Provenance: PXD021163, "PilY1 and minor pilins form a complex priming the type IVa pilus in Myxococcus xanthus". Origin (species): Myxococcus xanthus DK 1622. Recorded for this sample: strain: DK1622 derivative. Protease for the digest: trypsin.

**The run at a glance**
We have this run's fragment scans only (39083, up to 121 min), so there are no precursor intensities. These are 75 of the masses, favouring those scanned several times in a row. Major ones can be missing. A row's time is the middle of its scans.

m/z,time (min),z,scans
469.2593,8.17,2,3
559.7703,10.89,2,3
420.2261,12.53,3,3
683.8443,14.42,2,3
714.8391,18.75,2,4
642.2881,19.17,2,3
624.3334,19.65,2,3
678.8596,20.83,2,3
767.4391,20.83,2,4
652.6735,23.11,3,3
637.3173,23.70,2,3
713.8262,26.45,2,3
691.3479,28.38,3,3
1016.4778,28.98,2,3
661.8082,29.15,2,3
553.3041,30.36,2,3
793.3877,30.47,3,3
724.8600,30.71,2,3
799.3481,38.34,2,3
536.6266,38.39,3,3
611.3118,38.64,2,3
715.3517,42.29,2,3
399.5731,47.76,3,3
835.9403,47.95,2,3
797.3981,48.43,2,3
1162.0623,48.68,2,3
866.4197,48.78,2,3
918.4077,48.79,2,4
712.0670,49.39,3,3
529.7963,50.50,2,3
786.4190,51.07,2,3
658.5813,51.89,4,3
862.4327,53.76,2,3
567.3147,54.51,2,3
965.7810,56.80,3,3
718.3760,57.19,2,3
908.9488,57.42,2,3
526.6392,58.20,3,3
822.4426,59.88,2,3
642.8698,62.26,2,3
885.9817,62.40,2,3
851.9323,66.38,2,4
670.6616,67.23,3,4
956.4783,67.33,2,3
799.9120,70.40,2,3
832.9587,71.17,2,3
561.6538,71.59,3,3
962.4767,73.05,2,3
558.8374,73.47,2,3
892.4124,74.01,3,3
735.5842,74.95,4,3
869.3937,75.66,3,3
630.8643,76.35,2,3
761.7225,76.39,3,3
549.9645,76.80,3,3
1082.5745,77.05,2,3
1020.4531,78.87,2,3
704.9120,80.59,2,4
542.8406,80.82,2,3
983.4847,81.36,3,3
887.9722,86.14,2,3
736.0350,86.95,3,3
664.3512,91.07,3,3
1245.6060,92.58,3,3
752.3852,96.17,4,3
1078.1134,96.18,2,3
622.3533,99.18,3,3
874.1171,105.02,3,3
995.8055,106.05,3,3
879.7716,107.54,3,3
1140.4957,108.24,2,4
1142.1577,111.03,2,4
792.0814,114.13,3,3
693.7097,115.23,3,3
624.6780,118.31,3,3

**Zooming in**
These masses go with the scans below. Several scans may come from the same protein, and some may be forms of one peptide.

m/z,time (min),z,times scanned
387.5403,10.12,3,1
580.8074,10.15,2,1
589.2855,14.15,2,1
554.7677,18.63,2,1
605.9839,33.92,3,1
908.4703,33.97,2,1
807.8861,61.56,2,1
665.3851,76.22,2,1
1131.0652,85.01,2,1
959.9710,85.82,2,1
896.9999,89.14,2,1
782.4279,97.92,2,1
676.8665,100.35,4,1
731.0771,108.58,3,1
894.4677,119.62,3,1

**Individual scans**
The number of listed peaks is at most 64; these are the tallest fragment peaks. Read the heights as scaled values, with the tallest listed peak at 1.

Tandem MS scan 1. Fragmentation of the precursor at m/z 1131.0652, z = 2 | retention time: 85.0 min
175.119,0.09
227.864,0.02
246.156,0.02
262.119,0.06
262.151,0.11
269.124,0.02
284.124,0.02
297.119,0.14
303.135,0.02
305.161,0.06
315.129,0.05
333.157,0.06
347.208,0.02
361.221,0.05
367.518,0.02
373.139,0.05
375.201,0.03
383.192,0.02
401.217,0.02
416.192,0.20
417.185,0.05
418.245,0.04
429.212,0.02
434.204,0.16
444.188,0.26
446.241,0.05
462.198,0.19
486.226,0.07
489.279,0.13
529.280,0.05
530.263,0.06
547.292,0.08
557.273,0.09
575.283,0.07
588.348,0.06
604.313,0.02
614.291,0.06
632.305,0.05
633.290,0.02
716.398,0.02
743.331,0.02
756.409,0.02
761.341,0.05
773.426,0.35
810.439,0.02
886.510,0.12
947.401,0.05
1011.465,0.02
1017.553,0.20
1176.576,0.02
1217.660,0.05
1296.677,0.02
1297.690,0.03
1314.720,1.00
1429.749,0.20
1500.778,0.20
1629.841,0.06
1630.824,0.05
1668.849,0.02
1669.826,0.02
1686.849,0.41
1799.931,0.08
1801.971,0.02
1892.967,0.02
Matched peaks: 175.119 is y1; 262.151 is y2; 361.221 is y3; 489.279 is y4; 588.348 is y5; 716.398 is y6; 773.426 is y7; 886.510 is y8; 1017.553 is y9; 1217.660 is y11; 1314.720 is y12; 1429.749 is y13; 1500.778 is y14; 1629.841 is y15; 1686.849 is y16; 1799.931 is y17; 315.129 is b4; 462.198 is b5; 575.283 is b6; 632.305 is b7; 761.341 is b8; 947.401 is b10; 1297.690 is y12-NH3; 1668.849 is y16-H2O; 1669.826 is y16-NH3; 297.119 is b4-H2O; 444.188 is b5-H2O; 557.273 is b6-H2O; 614.291 is b7-H2O; 743.331 is b8-H2O; 434.204 is a5; 604.313 is a7; 262.119 is int GGF; 284.124 is int ADP; 333.157 is int AGGF; 375.201 is int GGFI
Match: EAGGFIGEADPSLMIGQVQVSR
How sure: firm
Protein: 3-hydroxy-3-methylglutaryl coenzyme A reductase (MXAN_5020, Q1D2E8)

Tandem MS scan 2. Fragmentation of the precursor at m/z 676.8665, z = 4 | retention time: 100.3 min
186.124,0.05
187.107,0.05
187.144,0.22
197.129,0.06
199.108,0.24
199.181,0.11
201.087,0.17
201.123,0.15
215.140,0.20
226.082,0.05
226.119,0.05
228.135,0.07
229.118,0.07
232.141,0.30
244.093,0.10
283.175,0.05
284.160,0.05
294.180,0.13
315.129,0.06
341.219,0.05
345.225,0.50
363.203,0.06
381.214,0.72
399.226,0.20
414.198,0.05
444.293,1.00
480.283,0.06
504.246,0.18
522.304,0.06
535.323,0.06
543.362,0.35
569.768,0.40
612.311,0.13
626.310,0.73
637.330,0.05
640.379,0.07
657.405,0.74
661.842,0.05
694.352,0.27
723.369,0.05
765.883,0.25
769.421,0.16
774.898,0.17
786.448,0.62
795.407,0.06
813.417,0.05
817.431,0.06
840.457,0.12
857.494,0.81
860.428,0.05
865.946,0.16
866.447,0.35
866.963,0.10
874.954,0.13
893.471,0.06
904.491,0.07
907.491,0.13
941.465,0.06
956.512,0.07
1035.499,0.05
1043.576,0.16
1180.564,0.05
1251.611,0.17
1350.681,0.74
Matched peaks: 232.141 is y2; 345.225 is y3; 444.293 is y4; 543.362 is y5; 657.405 is y6; 786.448 is y7; 857.494 is y8; 1043.576 is y10; 228.135 is b3; 723.369 is b7; 860.428 is b8; 504.246 is b9++; 569.768 is b10++; 1251.611 is b11; 626.310 is b11++; 1350.681 is b12; 774.898 is b14++; 874.954 is b16++; 640.379 is y6-NH3; 769.421 is y7-NH3; 840.457 is y8-NH3; 765.883 is b14-H2O++; 865.946 is b16-H2O++; 866.447 is b16-NH3++; 187.107 is int SV; 187.144 is int TL-CO; 197.129 is int VP; 199.108 is int PT; 201.087 is int AE; 201.123 is int LS; 215.140 is int TL; 226.082 is int EN-H2O; 244.093 is int EN; 315.129 is int AEN; 399.226 is int PTLS; 414.198 is int VAEN
Match: GIGMVHQHFMLVPTLSVAENVVLGR
How sure: firm
Protein: ABC transporter, ATP-binding protein (MXAN_5712, Q1D0H3)

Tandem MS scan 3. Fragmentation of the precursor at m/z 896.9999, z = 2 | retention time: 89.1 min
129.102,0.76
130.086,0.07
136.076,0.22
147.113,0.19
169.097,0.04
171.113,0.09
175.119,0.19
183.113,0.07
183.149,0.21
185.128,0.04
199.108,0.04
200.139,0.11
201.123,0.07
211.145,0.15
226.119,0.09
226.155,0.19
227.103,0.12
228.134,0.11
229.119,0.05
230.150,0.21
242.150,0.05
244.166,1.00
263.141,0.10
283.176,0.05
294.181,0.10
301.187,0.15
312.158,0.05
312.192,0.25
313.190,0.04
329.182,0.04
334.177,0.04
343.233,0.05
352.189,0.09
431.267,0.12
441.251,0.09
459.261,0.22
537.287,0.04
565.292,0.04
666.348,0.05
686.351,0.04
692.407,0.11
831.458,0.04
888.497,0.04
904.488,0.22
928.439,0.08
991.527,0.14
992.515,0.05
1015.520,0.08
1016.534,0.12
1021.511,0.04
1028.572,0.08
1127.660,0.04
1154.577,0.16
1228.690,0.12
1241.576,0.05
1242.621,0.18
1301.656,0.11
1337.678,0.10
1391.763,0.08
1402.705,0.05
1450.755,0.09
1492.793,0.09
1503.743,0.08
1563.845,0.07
Matched peaks: 147.113 is y1; 244.166 is y2; 343.233 is y3; 1028.572 is y10; 1127.660 is y11; 1228.690 is y12; 1391.763 is y13; 1492.793 is y14; 1563.845 is y15; 230.150 is b2; 301.187 is b3; 565.292 is b5; 666.348 is b6; 1337.678 is b13; 1450.755 is b14; 129.102 is y1-H2O; 130.086 is y1-NH3; 226.155 is y2-H2O; 283.176 is b3-H2O; 242.150 is int ALG; 313.190 is int ALGA; 136.076 is imm(Y)
Match: TKATYTVEMALGALVPK
How sure: firm
Protein: Cyclase/dehydrase (MXAN_4454, Q1D3Z8)

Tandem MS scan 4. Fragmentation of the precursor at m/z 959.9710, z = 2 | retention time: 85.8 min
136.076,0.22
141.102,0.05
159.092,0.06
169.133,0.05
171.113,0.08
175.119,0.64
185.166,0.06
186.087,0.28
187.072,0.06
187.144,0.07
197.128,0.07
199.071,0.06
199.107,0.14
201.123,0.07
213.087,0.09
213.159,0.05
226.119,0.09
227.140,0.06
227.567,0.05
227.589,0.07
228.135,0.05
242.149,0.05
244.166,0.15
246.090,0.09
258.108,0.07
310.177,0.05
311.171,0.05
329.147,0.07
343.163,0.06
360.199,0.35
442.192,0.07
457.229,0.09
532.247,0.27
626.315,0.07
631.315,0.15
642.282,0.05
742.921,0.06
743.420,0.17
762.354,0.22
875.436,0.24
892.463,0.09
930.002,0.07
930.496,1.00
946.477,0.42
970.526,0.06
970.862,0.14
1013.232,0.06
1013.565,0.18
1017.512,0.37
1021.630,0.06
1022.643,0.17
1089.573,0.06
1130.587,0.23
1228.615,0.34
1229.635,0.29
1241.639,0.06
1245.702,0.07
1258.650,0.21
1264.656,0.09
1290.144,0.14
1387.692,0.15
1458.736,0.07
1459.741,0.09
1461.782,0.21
Matched peaks: 175.119 is y1; 360.199 is y3; 532.247 is y5; 631.315 is y6; 762.354 is y7; 875.436 is y8; 946.477 is y9; 1017.512 is y10; 1130.587 is y11; 1258.650 is y12; 1387.692 is y13; 1458.736 is y14; 258.108 is b3; 1241.639 is y12-NH3; 442.192 is b5-H2O; 329.147 is int AEQ; 1459.741 is y14 iso1
Match: AADTTAEQLAALMVGDGQR picked at isotope +1
How sure: firm
Protein: ABC transporter, ATP-binding protein (MXAN_5712, Q1D0H3)

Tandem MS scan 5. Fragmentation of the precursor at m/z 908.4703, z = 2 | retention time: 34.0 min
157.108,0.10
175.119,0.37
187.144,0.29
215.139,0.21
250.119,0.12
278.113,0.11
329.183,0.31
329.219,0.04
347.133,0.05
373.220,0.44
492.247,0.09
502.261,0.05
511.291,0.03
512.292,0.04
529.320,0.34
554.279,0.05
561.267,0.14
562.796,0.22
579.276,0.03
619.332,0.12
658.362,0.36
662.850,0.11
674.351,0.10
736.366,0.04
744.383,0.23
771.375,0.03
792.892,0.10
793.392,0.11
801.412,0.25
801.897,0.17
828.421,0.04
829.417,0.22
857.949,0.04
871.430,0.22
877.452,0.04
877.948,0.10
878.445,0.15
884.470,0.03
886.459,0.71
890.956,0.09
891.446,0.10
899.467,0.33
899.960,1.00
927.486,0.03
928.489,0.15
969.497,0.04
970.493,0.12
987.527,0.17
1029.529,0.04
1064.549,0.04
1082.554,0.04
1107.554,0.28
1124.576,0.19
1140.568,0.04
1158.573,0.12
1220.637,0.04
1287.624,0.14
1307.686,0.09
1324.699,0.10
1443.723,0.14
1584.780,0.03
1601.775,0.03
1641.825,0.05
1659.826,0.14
Matched peaks: 175.119 is y1; 373.220 is y3; 529.320 is y4; 658.362 is y5; 987.527 is y8; 1124.576 is y9; 562.796 is y9++; 619.332 is y10++; 1324.699 is y11; 662.850 is y11++; 744.383 is y12++; 801.412 is y13++; 857.949 is y14++; 215.139 is b2; 329.183 is b3; 492.247 is b4; 579.276 is b5; 829.417 is b7; 928.489 is b8; 1029.529 is b9; 1158.573 is b10; 1287.624 is b11; 1443.723 is b12; 1641.825 is b14; 157.108 is y1-H2O; 512.292 is y4-NH3; 871.430 is y7-NH3; 970.493 is y8-NH3; 1107.554 is y9-NH3; 554.279 is y9-NH3++; 1220.637 is y10-NH3; 1307.686 is y11-NH3; 1584.780 is y13-NH3; 792.892 is y13-NH3++; 561.267 is b5-H2O; 674.351 is b6-H2O; 1140.568 is b10-H2O; 187.144 is a2; 899.467 is p-H2O++; 899.960 is p-NH3++; 250.119 is int NY-CO; 278.113 is int NY; 793.392 is y13-NH3++ iso1
Match: TINYSIHVTEERPTR
How sure: firm
Protein: Cyclase/dehydrase (MXAN_4454, Q1D3Z8)

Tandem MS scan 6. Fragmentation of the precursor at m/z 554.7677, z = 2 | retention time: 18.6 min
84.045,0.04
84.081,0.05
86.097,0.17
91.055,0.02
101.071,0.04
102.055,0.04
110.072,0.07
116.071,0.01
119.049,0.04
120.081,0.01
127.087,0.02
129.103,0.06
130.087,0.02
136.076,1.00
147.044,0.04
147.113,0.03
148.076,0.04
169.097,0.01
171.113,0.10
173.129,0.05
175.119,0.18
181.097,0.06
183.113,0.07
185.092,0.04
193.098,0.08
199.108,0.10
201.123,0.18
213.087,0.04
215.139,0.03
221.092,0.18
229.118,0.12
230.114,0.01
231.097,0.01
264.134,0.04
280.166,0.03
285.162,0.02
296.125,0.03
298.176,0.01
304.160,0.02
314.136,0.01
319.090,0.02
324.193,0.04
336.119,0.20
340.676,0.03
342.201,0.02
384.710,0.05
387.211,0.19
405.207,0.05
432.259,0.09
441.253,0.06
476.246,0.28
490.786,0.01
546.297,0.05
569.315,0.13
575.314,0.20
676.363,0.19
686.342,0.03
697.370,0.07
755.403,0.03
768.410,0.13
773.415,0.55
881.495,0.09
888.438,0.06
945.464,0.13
Matched peaks: 175.119 is y1; 304.160 is y2; 405.207 is y3; 476.246 is y4; 575.314 is y5; 676.363 is y6; 773.415 is y7; 387.211 is y7++; 888.438 is y8; 945.464 is y9; 221.092 is b2; 336.119 is b3; 755.403 is y7-H2O; 193.098 is a2; 171.113 is int VA; 173.129 is int TV-CO; 181.097 is int PT-H2O; 183.113 is int TV-H2O; 185.092 is int DP-CO; 199.108 is int PT; 201.123 is int TV; 213.087 is int DP; 231.097 is int TE; 280.166 is int PTV-H2O; 296.125 is int DPT-H2O; 298.176 is int PTV; 314.136 is int DPT; 84.045 is imm(E-H2O); 102.055 is imm(E); 136.076 is imm(Y)
Match: YGDPTVATER
How sure: firm
Protein: 3-hydroxy-3-methylglutaryl coenzyme A reductase (MXAN_5020, Q1D2E8)
Another precursor seems to contribute: EVLAQHGLSR, 2+, precursor 555.31. Ions: 229.118 is b2; 342.201 is b3; 432.259 is y4; 569.315 is y5; 697.370 is y6; 768.410 is y7; 881.495 is y8

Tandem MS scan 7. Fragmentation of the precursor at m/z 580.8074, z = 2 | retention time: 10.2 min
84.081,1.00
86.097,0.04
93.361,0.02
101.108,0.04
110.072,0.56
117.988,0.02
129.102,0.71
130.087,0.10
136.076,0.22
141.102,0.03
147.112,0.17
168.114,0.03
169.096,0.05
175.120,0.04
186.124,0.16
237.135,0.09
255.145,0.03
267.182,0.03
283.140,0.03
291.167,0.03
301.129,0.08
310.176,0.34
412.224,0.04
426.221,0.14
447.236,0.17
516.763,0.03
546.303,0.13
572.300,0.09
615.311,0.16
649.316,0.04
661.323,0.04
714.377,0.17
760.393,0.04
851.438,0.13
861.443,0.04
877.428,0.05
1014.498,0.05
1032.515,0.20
Matched peaks: 147.112 is y1; 310.176 is y2; 447.236 is y3; 546.303 is y4; 661.323 is y5; 760.393 is y6; 861.443 is y7; 1032.515 is y9; 516.763 is y9++; 186.124 is b2; 615.311 is b6; 714.377 is b7; 851.438 is b8; 426.221 is b8++; 1014.498 is b9; 129.102 is y1-H2O; 130.087 is y1-NH3; 168.114 is b2-H2O; 169.096 is b2-NH3; 283.140 is b3-NH3; 101.108 is a1; 572.300 is p-NH3++; 237.135 is int VH; 301.129 is int HY; 84.081 is imm(K-NH3); 110.072 is imm(H); 136.076 is imm(Y)
Match: KGNTVDVHYK
How sure: firm
Protein: Cyclase/dehydrase (MXAN_4454, Q1D3Z8)

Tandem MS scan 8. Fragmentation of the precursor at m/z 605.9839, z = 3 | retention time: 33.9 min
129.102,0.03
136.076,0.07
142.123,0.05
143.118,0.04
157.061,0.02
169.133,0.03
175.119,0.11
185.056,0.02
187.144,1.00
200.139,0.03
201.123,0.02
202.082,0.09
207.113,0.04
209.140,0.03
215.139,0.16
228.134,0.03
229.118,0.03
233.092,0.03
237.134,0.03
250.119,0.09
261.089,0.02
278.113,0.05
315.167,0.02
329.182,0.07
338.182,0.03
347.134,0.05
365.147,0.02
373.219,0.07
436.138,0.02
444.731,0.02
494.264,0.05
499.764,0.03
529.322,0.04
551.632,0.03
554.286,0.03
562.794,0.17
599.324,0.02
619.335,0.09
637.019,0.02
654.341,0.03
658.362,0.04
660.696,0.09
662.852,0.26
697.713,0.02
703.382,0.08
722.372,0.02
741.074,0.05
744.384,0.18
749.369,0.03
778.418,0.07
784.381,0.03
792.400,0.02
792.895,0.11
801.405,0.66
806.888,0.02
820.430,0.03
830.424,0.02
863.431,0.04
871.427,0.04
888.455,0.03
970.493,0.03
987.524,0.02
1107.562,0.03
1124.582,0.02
The same neutral mass as scan 5, at another charge and at about the same time. Recurring here: scan 5's y5, y8, y9, y9++, y10++, y11++, y12++ and y13++.
Matched peaks: 175.119 is y1; 373.219 is y3; 529.322 is y4; 658.362 is y5; 888.455 is y7; 444.731 is y7++; 987.524 is y8; 494.264 is y8++; 1124.582 is y9; 562.794 is y9++; 619.335 is y10++; 662.852 is y11++; 744.384 is y12++; 801.405 is y13++; 215.139 is b2; 329.182 is b3; 722.372 is b12++; 871.427 is y7-NH3; 970.493 is y8-NH3; 1107.562 is y9-NH3; 554.286 is y9-NH3++; 654.341 is y11-NH3++; 792.400 is y13-H2O++; 792.895 is y13-NH3++; 187.144 is a2; 200.139 is int IN-CO; 201.123 is int SI; 209.140 is int HV-CO; 228.134 is int IN; 237.134 is int HV; 250.119 is int NY-CO; 278.113 is int NY; 338.182 is int SIH; 347.134 is int NYS-H2O; 365.147 is int NYS; 136.076 is imm(Y)
Match: TINYSIHVTEERPTR
How sure: firm
Protein: Cyclase/dehydrase (MXAN_4454, Q1D3Z8)

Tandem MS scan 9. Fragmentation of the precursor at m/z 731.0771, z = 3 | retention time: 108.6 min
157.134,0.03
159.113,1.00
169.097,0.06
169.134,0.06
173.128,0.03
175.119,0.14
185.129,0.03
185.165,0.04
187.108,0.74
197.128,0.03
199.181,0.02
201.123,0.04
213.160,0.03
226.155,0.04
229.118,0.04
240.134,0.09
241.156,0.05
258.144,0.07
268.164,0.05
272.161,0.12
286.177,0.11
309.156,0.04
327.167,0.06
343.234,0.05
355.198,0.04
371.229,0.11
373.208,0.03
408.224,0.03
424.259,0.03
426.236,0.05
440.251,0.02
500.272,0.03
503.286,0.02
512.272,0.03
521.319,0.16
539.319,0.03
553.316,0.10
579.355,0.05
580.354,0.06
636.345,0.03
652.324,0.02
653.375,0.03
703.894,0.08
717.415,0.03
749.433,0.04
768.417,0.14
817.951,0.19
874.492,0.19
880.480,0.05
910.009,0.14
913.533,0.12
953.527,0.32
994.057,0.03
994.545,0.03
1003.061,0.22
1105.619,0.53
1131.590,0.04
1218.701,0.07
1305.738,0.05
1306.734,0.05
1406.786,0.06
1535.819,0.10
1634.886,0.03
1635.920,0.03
Matched peaks: 175.119 is y1; 521.319 is y4; 636.345 is y5; 749.433 is y6; 880.480 is y7; 1105.619 is y9; 553.316 is y9++; 1218.701 is y10; 1305.738 is y11; 653.375 is y11++; 1406.786 is y12; 703.894 is y12++; 1535.819 is y13; 768.417 is y13++; 1634.886 is y14; 817.951 is y14++; 874.492 is y15++; 910.009 is y16++; 953.527 is y17++; 1003.061 is y18++; 187.108 is b2; 286.177 is b3; 373.208 is b4; 994.057 is y18-H2O++; 994.545 is y18-NH3++; 169.097 is b2-H2O; 268.164 is b3-H2O; 355.198 is b4-H2O; 426.236 is b5-H2O; 539.319 is b6-H2O; 159.113 is a2; 157.134 is int AL-CO; 173.128 is int SL-CO; 185.129 is int AL; 185.165 is int LV-CO; 201.123 is int SL; 213.160 is int LV; 226.155 is int PK; 229.118 is int VE; 240.134 is int VSA-H2O; 258.144 is int VSA; 272.161 is int SAL; 371.229 is int VSAL; 1306.734 is y11 iso1
Match: SVVSALVETSLPKMLDAFKR
How sure: firm
Protein: Cyclase/dehydrase (MXAN_4454, Q1D3Z8)

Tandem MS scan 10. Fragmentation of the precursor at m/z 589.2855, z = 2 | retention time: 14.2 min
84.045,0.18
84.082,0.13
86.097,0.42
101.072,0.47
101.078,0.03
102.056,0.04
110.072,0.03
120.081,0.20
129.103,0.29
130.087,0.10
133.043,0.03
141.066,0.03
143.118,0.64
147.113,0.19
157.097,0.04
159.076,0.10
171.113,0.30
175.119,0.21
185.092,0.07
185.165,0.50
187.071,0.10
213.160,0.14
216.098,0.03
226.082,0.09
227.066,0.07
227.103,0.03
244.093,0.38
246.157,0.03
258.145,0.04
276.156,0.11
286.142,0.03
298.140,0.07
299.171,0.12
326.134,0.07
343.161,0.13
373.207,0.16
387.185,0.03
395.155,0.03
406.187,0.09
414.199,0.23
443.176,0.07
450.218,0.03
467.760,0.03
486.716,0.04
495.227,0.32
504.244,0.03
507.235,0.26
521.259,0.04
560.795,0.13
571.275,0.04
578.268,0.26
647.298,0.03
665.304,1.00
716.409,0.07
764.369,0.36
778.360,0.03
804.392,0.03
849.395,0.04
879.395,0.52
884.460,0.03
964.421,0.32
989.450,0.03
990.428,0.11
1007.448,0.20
Matched peaks: 175.119 is y1; 246.157 is y2; 406.187 is y3; 507.235 is y4; 578.268 is y5; 665.304 is y6; 764.369 is y7; 879.395 is y8; 171.113 is b2; 299.171 is b3; 414.199 is b4; 647.298 is y6-H2O; 989.450 is y9-H2O; 990.428 is y9-NH3; 495.227 is y9-H2O++; 143.118 is a2; 141.066 is int SA-H2O; 159.076 is int SA; 216.098 is int QD-CO; 244.093 is int QD; 258.145 is int VSA; 343.161 is int VQD; 84.045 is imm(Q-NH3); 101.072 is imm(Q); 133.043 is imm(C(cam))
Match: AVQDVSATC(cam)AR
How sure: firm
Protein: ABC transporter, ATP-binding protein (MXAN_5712, Q1D0H3)

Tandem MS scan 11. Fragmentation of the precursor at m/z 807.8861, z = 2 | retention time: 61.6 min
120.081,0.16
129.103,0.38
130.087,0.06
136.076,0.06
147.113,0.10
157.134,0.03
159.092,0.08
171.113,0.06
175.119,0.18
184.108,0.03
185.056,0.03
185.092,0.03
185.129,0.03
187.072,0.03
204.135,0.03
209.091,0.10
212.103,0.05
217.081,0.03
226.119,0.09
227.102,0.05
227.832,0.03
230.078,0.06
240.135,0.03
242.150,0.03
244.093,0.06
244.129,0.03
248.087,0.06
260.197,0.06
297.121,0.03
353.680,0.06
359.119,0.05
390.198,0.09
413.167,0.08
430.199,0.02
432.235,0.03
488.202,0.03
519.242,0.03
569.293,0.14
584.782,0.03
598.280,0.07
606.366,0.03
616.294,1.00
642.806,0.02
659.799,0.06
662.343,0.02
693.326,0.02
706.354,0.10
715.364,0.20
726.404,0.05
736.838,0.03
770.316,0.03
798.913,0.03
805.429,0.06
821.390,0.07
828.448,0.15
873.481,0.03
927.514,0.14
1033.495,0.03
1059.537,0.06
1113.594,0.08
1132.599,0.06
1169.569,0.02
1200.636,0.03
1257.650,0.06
Matched peaks: 147.113 is y1; 204.135 is y2; 390.198 is y4; 519.242 is y5; 616.294 is y6; 715.364 is y7; 828.448 is y8; 927.514 is y9; 1113.594 is y10; 1200.636 is y11; 1257.650 is y12; 230.078 is b2; 129.103 is y1-H2O; 130.087 is y1-NH3; 598.280 is y6-H2O; 770.316 is b7-NH3; 187.072 is int EG; 209.091 is int PE-H2O; 227.102 is int PE; 244.093 is int GEG; 413.167 is int PEGE; 159.092 is imm(W)
Match: DNQGSWVLVPEGEGK
How sure: good
Protein: Cyclase/dehydrase (MXAN_4454, Q1D3Z8)

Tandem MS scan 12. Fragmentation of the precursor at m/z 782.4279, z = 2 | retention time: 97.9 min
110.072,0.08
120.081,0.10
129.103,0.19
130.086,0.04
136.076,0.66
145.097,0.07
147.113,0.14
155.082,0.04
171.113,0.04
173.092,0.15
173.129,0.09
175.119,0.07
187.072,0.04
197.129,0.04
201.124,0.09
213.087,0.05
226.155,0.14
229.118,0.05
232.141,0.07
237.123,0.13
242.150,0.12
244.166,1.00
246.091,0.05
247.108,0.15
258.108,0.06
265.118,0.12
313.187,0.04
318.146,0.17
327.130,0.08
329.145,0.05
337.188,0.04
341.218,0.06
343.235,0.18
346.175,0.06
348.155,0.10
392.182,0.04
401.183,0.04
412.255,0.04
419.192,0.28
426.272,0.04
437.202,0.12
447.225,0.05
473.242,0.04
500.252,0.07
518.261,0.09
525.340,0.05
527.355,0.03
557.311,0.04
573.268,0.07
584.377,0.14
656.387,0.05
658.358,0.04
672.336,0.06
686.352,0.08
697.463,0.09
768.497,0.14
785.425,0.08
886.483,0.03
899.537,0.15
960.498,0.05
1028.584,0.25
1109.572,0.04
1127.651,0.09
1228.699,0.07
Against scan 3, this peptide measures about 229.14 Da lighter. The peaks in common include scan 3's y1, y2, y3, y10, y11 and y12. Moved by the same mass: that scan's b6 to 437.202 (b4 here).
Matched peaks: 147.113 is y1; 244.166 is y2; 343.235 is y3; 527.355 is y5; 584.377 is y6; 697.463 is y7; 768.497 is y8; 899.537 is y9; 1028.584 is y10; 1127.651 is y11; 1228.699 is y12; 173.092 is b2; 437.202 is b4; 129.103 is y1-H2O; 130.086 is y1-NH3; 226.155 is y2-H2O; 155.082 is b2-H2O; 318.146 is b3-H2O; 419.192 is b4-H2O; 518.261 is b5-H2O; 145.097 is a2; 171.113 is int LG; 173.129 is int TV-CO; 197.129 is int VP; 201.124 is int TV; 229.118 is int VE; 237.123 is int TY-CO; 242.150 is int ALG; 247.108 is int TY-H2O; 265.118 is int TY; 313.187 is int ALGA; 341.218 is int GALV; 136.076 is imm(Y)
Match: ATYTVEMALGALVPK
How sure: firm
Protein: Cyclase/dehydrase (MXAN_4454, Q1D3Z8)

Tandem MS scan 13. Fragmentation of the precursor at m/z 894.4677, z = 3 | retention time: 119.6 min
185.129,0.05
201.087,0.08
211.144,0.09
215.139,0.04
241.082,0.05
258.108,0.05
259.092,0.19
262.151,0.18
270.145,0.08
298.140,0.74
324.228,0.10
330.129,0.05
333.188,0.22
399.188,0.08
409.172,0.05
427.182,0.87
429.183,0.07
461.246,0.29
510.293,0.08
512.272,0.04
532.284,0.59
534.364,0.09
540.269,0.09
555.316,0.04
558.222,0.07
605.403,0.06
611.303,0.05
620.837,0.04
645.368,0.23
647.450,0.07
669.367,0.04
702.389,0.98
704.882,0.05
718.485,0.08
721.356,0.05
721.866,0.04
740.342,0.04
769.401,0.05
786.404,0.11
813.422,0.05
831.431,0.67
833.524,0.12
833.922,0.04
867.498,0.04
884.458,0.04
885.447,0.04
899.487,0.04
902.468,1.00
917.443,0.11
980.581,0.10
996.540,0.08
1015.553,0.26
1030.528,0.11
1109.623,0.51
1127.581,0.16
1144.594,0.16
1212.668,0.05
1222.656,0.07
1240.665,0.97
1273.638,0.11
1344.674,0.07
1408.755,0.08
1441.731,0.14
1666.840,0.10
Matched peaks: 262.151 is y2; 333.188 is y3; 461.246 is y4; 532.284 is y5; 645.368 is y6; 702.389 is y7; 831.431 is y8; 902.468 is y9; 1015.553 is y10; 1144.594 is y11; 1273.638 is y12; 1344.674 is y13; 1441.731 is y14; 211.144 is b2; 324.228 is b3; 534.364 is b5; 647.450 is b6; 718.485 is b7; 980.581 is b9; 1109.623 is b10; 1240.665 is b11; 1408.755 is b13; 1666.840 is b15; 813.422 is y8-H2O; 884.458 is y9-H2O; 885.447 is y9-NH3; 1222.656 is b11-H2O; 1212.668 is a11; 185.129 is int LA; 201.087 is int AE; 241.082 is int EE-H2O; 258.108 is int AEG; 259.092 is int EE; 298.140 is int PAE; 330.129 is int AEE; 427.182 is int PAEE; 429.183 is int EMPA; 510.293 is int PLLAD; 540.269 is int PAEEI; 605.403 is int PIPLLA; 611.303 is int PAEEIA
Match: IPIPLLADFEMPAEEIAEGIAQASR
How sure: firm
Protein: 3-hydroxy-3-methylglutaryl coenzyme A reductase (MXAN_5020, Q1D2E8)

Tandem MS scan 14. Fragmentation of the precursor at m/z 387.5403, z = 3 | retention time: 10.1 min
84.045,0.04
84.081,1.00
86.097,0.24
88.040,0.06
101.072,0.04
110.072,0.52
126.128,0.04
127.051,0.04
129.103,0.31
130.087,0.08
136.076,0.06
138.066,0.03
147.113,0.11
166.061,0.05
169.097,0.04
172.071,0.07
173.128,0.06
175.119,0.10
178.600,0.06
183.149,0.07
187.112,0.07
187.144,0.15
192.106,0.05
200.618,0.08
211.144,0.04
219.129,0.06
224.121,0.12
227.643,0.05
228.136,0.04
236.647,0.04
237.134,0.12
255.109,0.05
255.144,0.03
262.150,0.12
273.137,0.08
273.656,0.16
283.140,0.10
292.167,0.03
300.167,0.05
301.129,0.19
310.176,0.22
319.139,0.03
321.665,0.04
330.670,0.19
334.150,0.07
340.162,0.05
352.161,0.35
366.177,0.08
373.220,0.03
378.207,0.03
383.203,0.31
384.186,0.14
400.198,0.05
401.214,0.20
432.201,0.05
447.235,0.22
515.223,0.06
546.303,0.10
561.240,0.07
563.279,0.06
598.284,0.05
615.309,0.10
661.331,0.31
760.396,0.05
Same neutral mass as scan 7, at another charge and at about the same time. Recurring here: scan 7's b6, y1, y2, y3, y4, y5 and y6.
Matched peaks: 147.113 is y1; 310.176 is y2; 447.235 is y3; 224.121 is y3++; 546.303 is y4; 273.656 is y4++; 661.331 is y5; 760.396 is y6; 300.167 is b3; 401.214 is b4; 615.309 is b6; 129.103 is y1-H2O; 130.087 is y1-NH3; 292.167 is y2-H2O; 169.097 is b2-NH3; 283.140 is b3-NH3; 383.203 is b4-H2O; 384.186 is b4-NH3; 192.106 is b4-H2O++; 598.284 is b6-NH3; 373.220 is a4; 352.161 is int DVH; 400.198 is int VHY; 515.223 is int DVHY; 84.081 is imm(K-NH3); 88.040 is imm(D); 110.072 is imm(H); 136.076 is imm(Y)
Match: KGNTVDVHYK
How sure: firm
Protein: Cyclase/dehydrase (MXAN_4454, Q1D3Z8)

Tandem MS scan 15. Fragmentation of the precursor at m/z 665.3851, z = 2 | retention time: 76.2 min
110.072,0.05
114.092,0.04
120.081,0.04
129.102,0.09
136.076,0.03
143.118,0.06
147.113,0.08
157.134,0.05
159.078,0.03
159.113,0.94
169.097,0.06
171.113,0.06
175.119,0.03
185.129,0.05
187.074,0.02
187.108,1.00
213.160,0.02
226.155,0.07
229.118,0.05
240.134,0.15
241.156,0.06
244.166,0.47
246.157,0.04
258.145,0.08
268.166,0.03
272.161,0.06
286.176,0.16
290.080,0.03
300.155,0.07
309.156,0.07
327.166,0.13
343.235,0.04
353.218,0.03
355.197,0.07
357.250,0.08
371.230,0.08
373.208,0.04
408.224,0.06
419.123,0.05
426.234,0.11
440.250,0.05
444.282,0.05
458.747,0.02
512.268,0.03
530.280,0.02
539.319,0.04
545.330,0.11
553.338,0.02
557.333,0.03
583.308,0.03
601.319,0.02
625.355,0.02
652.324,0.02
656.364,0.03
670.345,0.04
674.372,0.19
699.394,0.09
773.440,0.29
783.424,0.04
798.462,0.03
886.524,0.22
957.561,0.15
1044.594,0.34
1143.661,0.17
Relative to scan 9, this peptide measures about 861.45 Da lighter. Recurring here: scan 9's b2, b3 and b4. Shifted by that mass: that scan's y9 to 244.166 (y2 here), y10 to 357.250 (y3 here), y11 to 444.282 (y4 here), y12 to 545.330 (y5 here), y13 to 674.372 (y6 here).
Matched peaks: 147.113 is y1; 244.166 is y2; 357.250 is y3; 444.282 is y4; 545.330 is y5; 674.372 is y6; 773.440 is y7; 886.524 is y8; 957.561 is y9; 1044.594 is y10; 1143.661 is y11; 187.108 is b2; 286.176 is b3; 373.208 is b4; 557.333 is b6; 129.102 is y1-H2O; 226.155 is y2-H2O; 656.364 is y6-H2O; 169.097 is b2-H2O; 268.166 is b3-H2O; 355.197 is b4-H2O; 426.234 is b5-H2O; 539.319 is b6-H2O; 159.113 is a2; 157.134 is int AL-CO; 159.078 is int SA; 185.129 is int AL; 213.160 is int LV; 229.118 is int VE; 240.134 is int VSA-H2O; 258.145 is int VSA; 272.161 is int SAL; 371.230 is int VSAL
Match: SVVSALVETSLPK
How sure: firm
Protein: Cyclase/dehydrase (MXAN_4454, Q1D3Z8)

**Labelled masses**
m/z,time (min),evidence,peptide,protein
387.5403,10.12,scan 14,KGNTVDVHYK,Cyclase/dehydrase (Q1D3Z8)
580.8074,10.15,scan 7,KGNTVDVHYK,Cyclase/dehydrase (Q1D3Z8)
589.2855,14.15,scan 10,AVQDVSATC(cam)AR,"ABC transporter, ATP-binding protein (Q1D0H3)"
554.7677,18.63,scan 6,YGDPTVATER,3-hydroxy-3-methylglutaryl coenzyme A reductase (Q1D2E8)
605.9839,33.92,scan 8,TINYSIHVTEERPTR,Cyclase/dehydrase (Q1D3Z8)
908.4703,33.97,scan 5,TINYSIHVTEERPTR,Cyclase/dehydrase (Q1D3Z8)
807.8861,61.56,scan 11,DNQGSWVLVPEGEGK,Cyclase/dehydrase (Q1D3Z8)
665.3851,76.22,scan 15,SVVSALVETSLPK,Cyclase/dehydrase (Q1D3Z8)
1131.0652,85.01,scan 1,EAGGFIGEADPSLMIGQVQVSR,3-hydroxy-3-methylglutaryl coenzyme A reductase (Q1D2E8)
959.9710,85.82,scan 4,AADTTAEQLAALMVGDGQR picked at isotope +1,"ABC transporter, ATP-binding protein (Q1D0H3)"
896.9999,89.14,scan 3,TKATYTVEMALGALVPK,Cyclase/dehydrase (Q1D3Z8)
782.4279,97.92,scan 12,ATYTVEMALGALVPK,Cyclase/dehydrase (Q1D3Z8)
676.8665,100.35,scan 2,GIGMVHQHFMLVPTLSVAENVVLGR,"ABC transporter, ATP-binding protein (Q1D0H3)"
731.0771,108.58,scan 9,SVVSALVETSLPKMLDAFKR,Cyclase/dehydrase (Q1D3Z8)
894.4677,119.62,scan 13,IPIPLLADFEMPAEEIAEGIAQASR,3-hydroxy-3-methylglutaryl coenzyme A reductase (Q1D2E8)

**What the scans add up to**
- Scans 1, 6 and 13: 3 peptides of 3-hydroxy-3-methylglutaryl coenzyme A reductase (MXAN_5020, Q1D2E8). These scans cover residues 101-132 and 234-258 of its 442 residues.
- Scans 2, 4 and 10: 3 peptides of ABC transporter, ATP-binding protein (MXAN_5712, Q1D0H3). These scans cover residues 54-78, 91-101 and 198-216 of its 485 residues.
- Scans 3, 5, 7, 8, 9, 11, 12, 14 and 15: 7 peptides of Cyclase/dehydrase (MXAN_4454, Q1D3Z8). These scans cover residues 43-52, 58-72 and 85-136 of its 141 residues.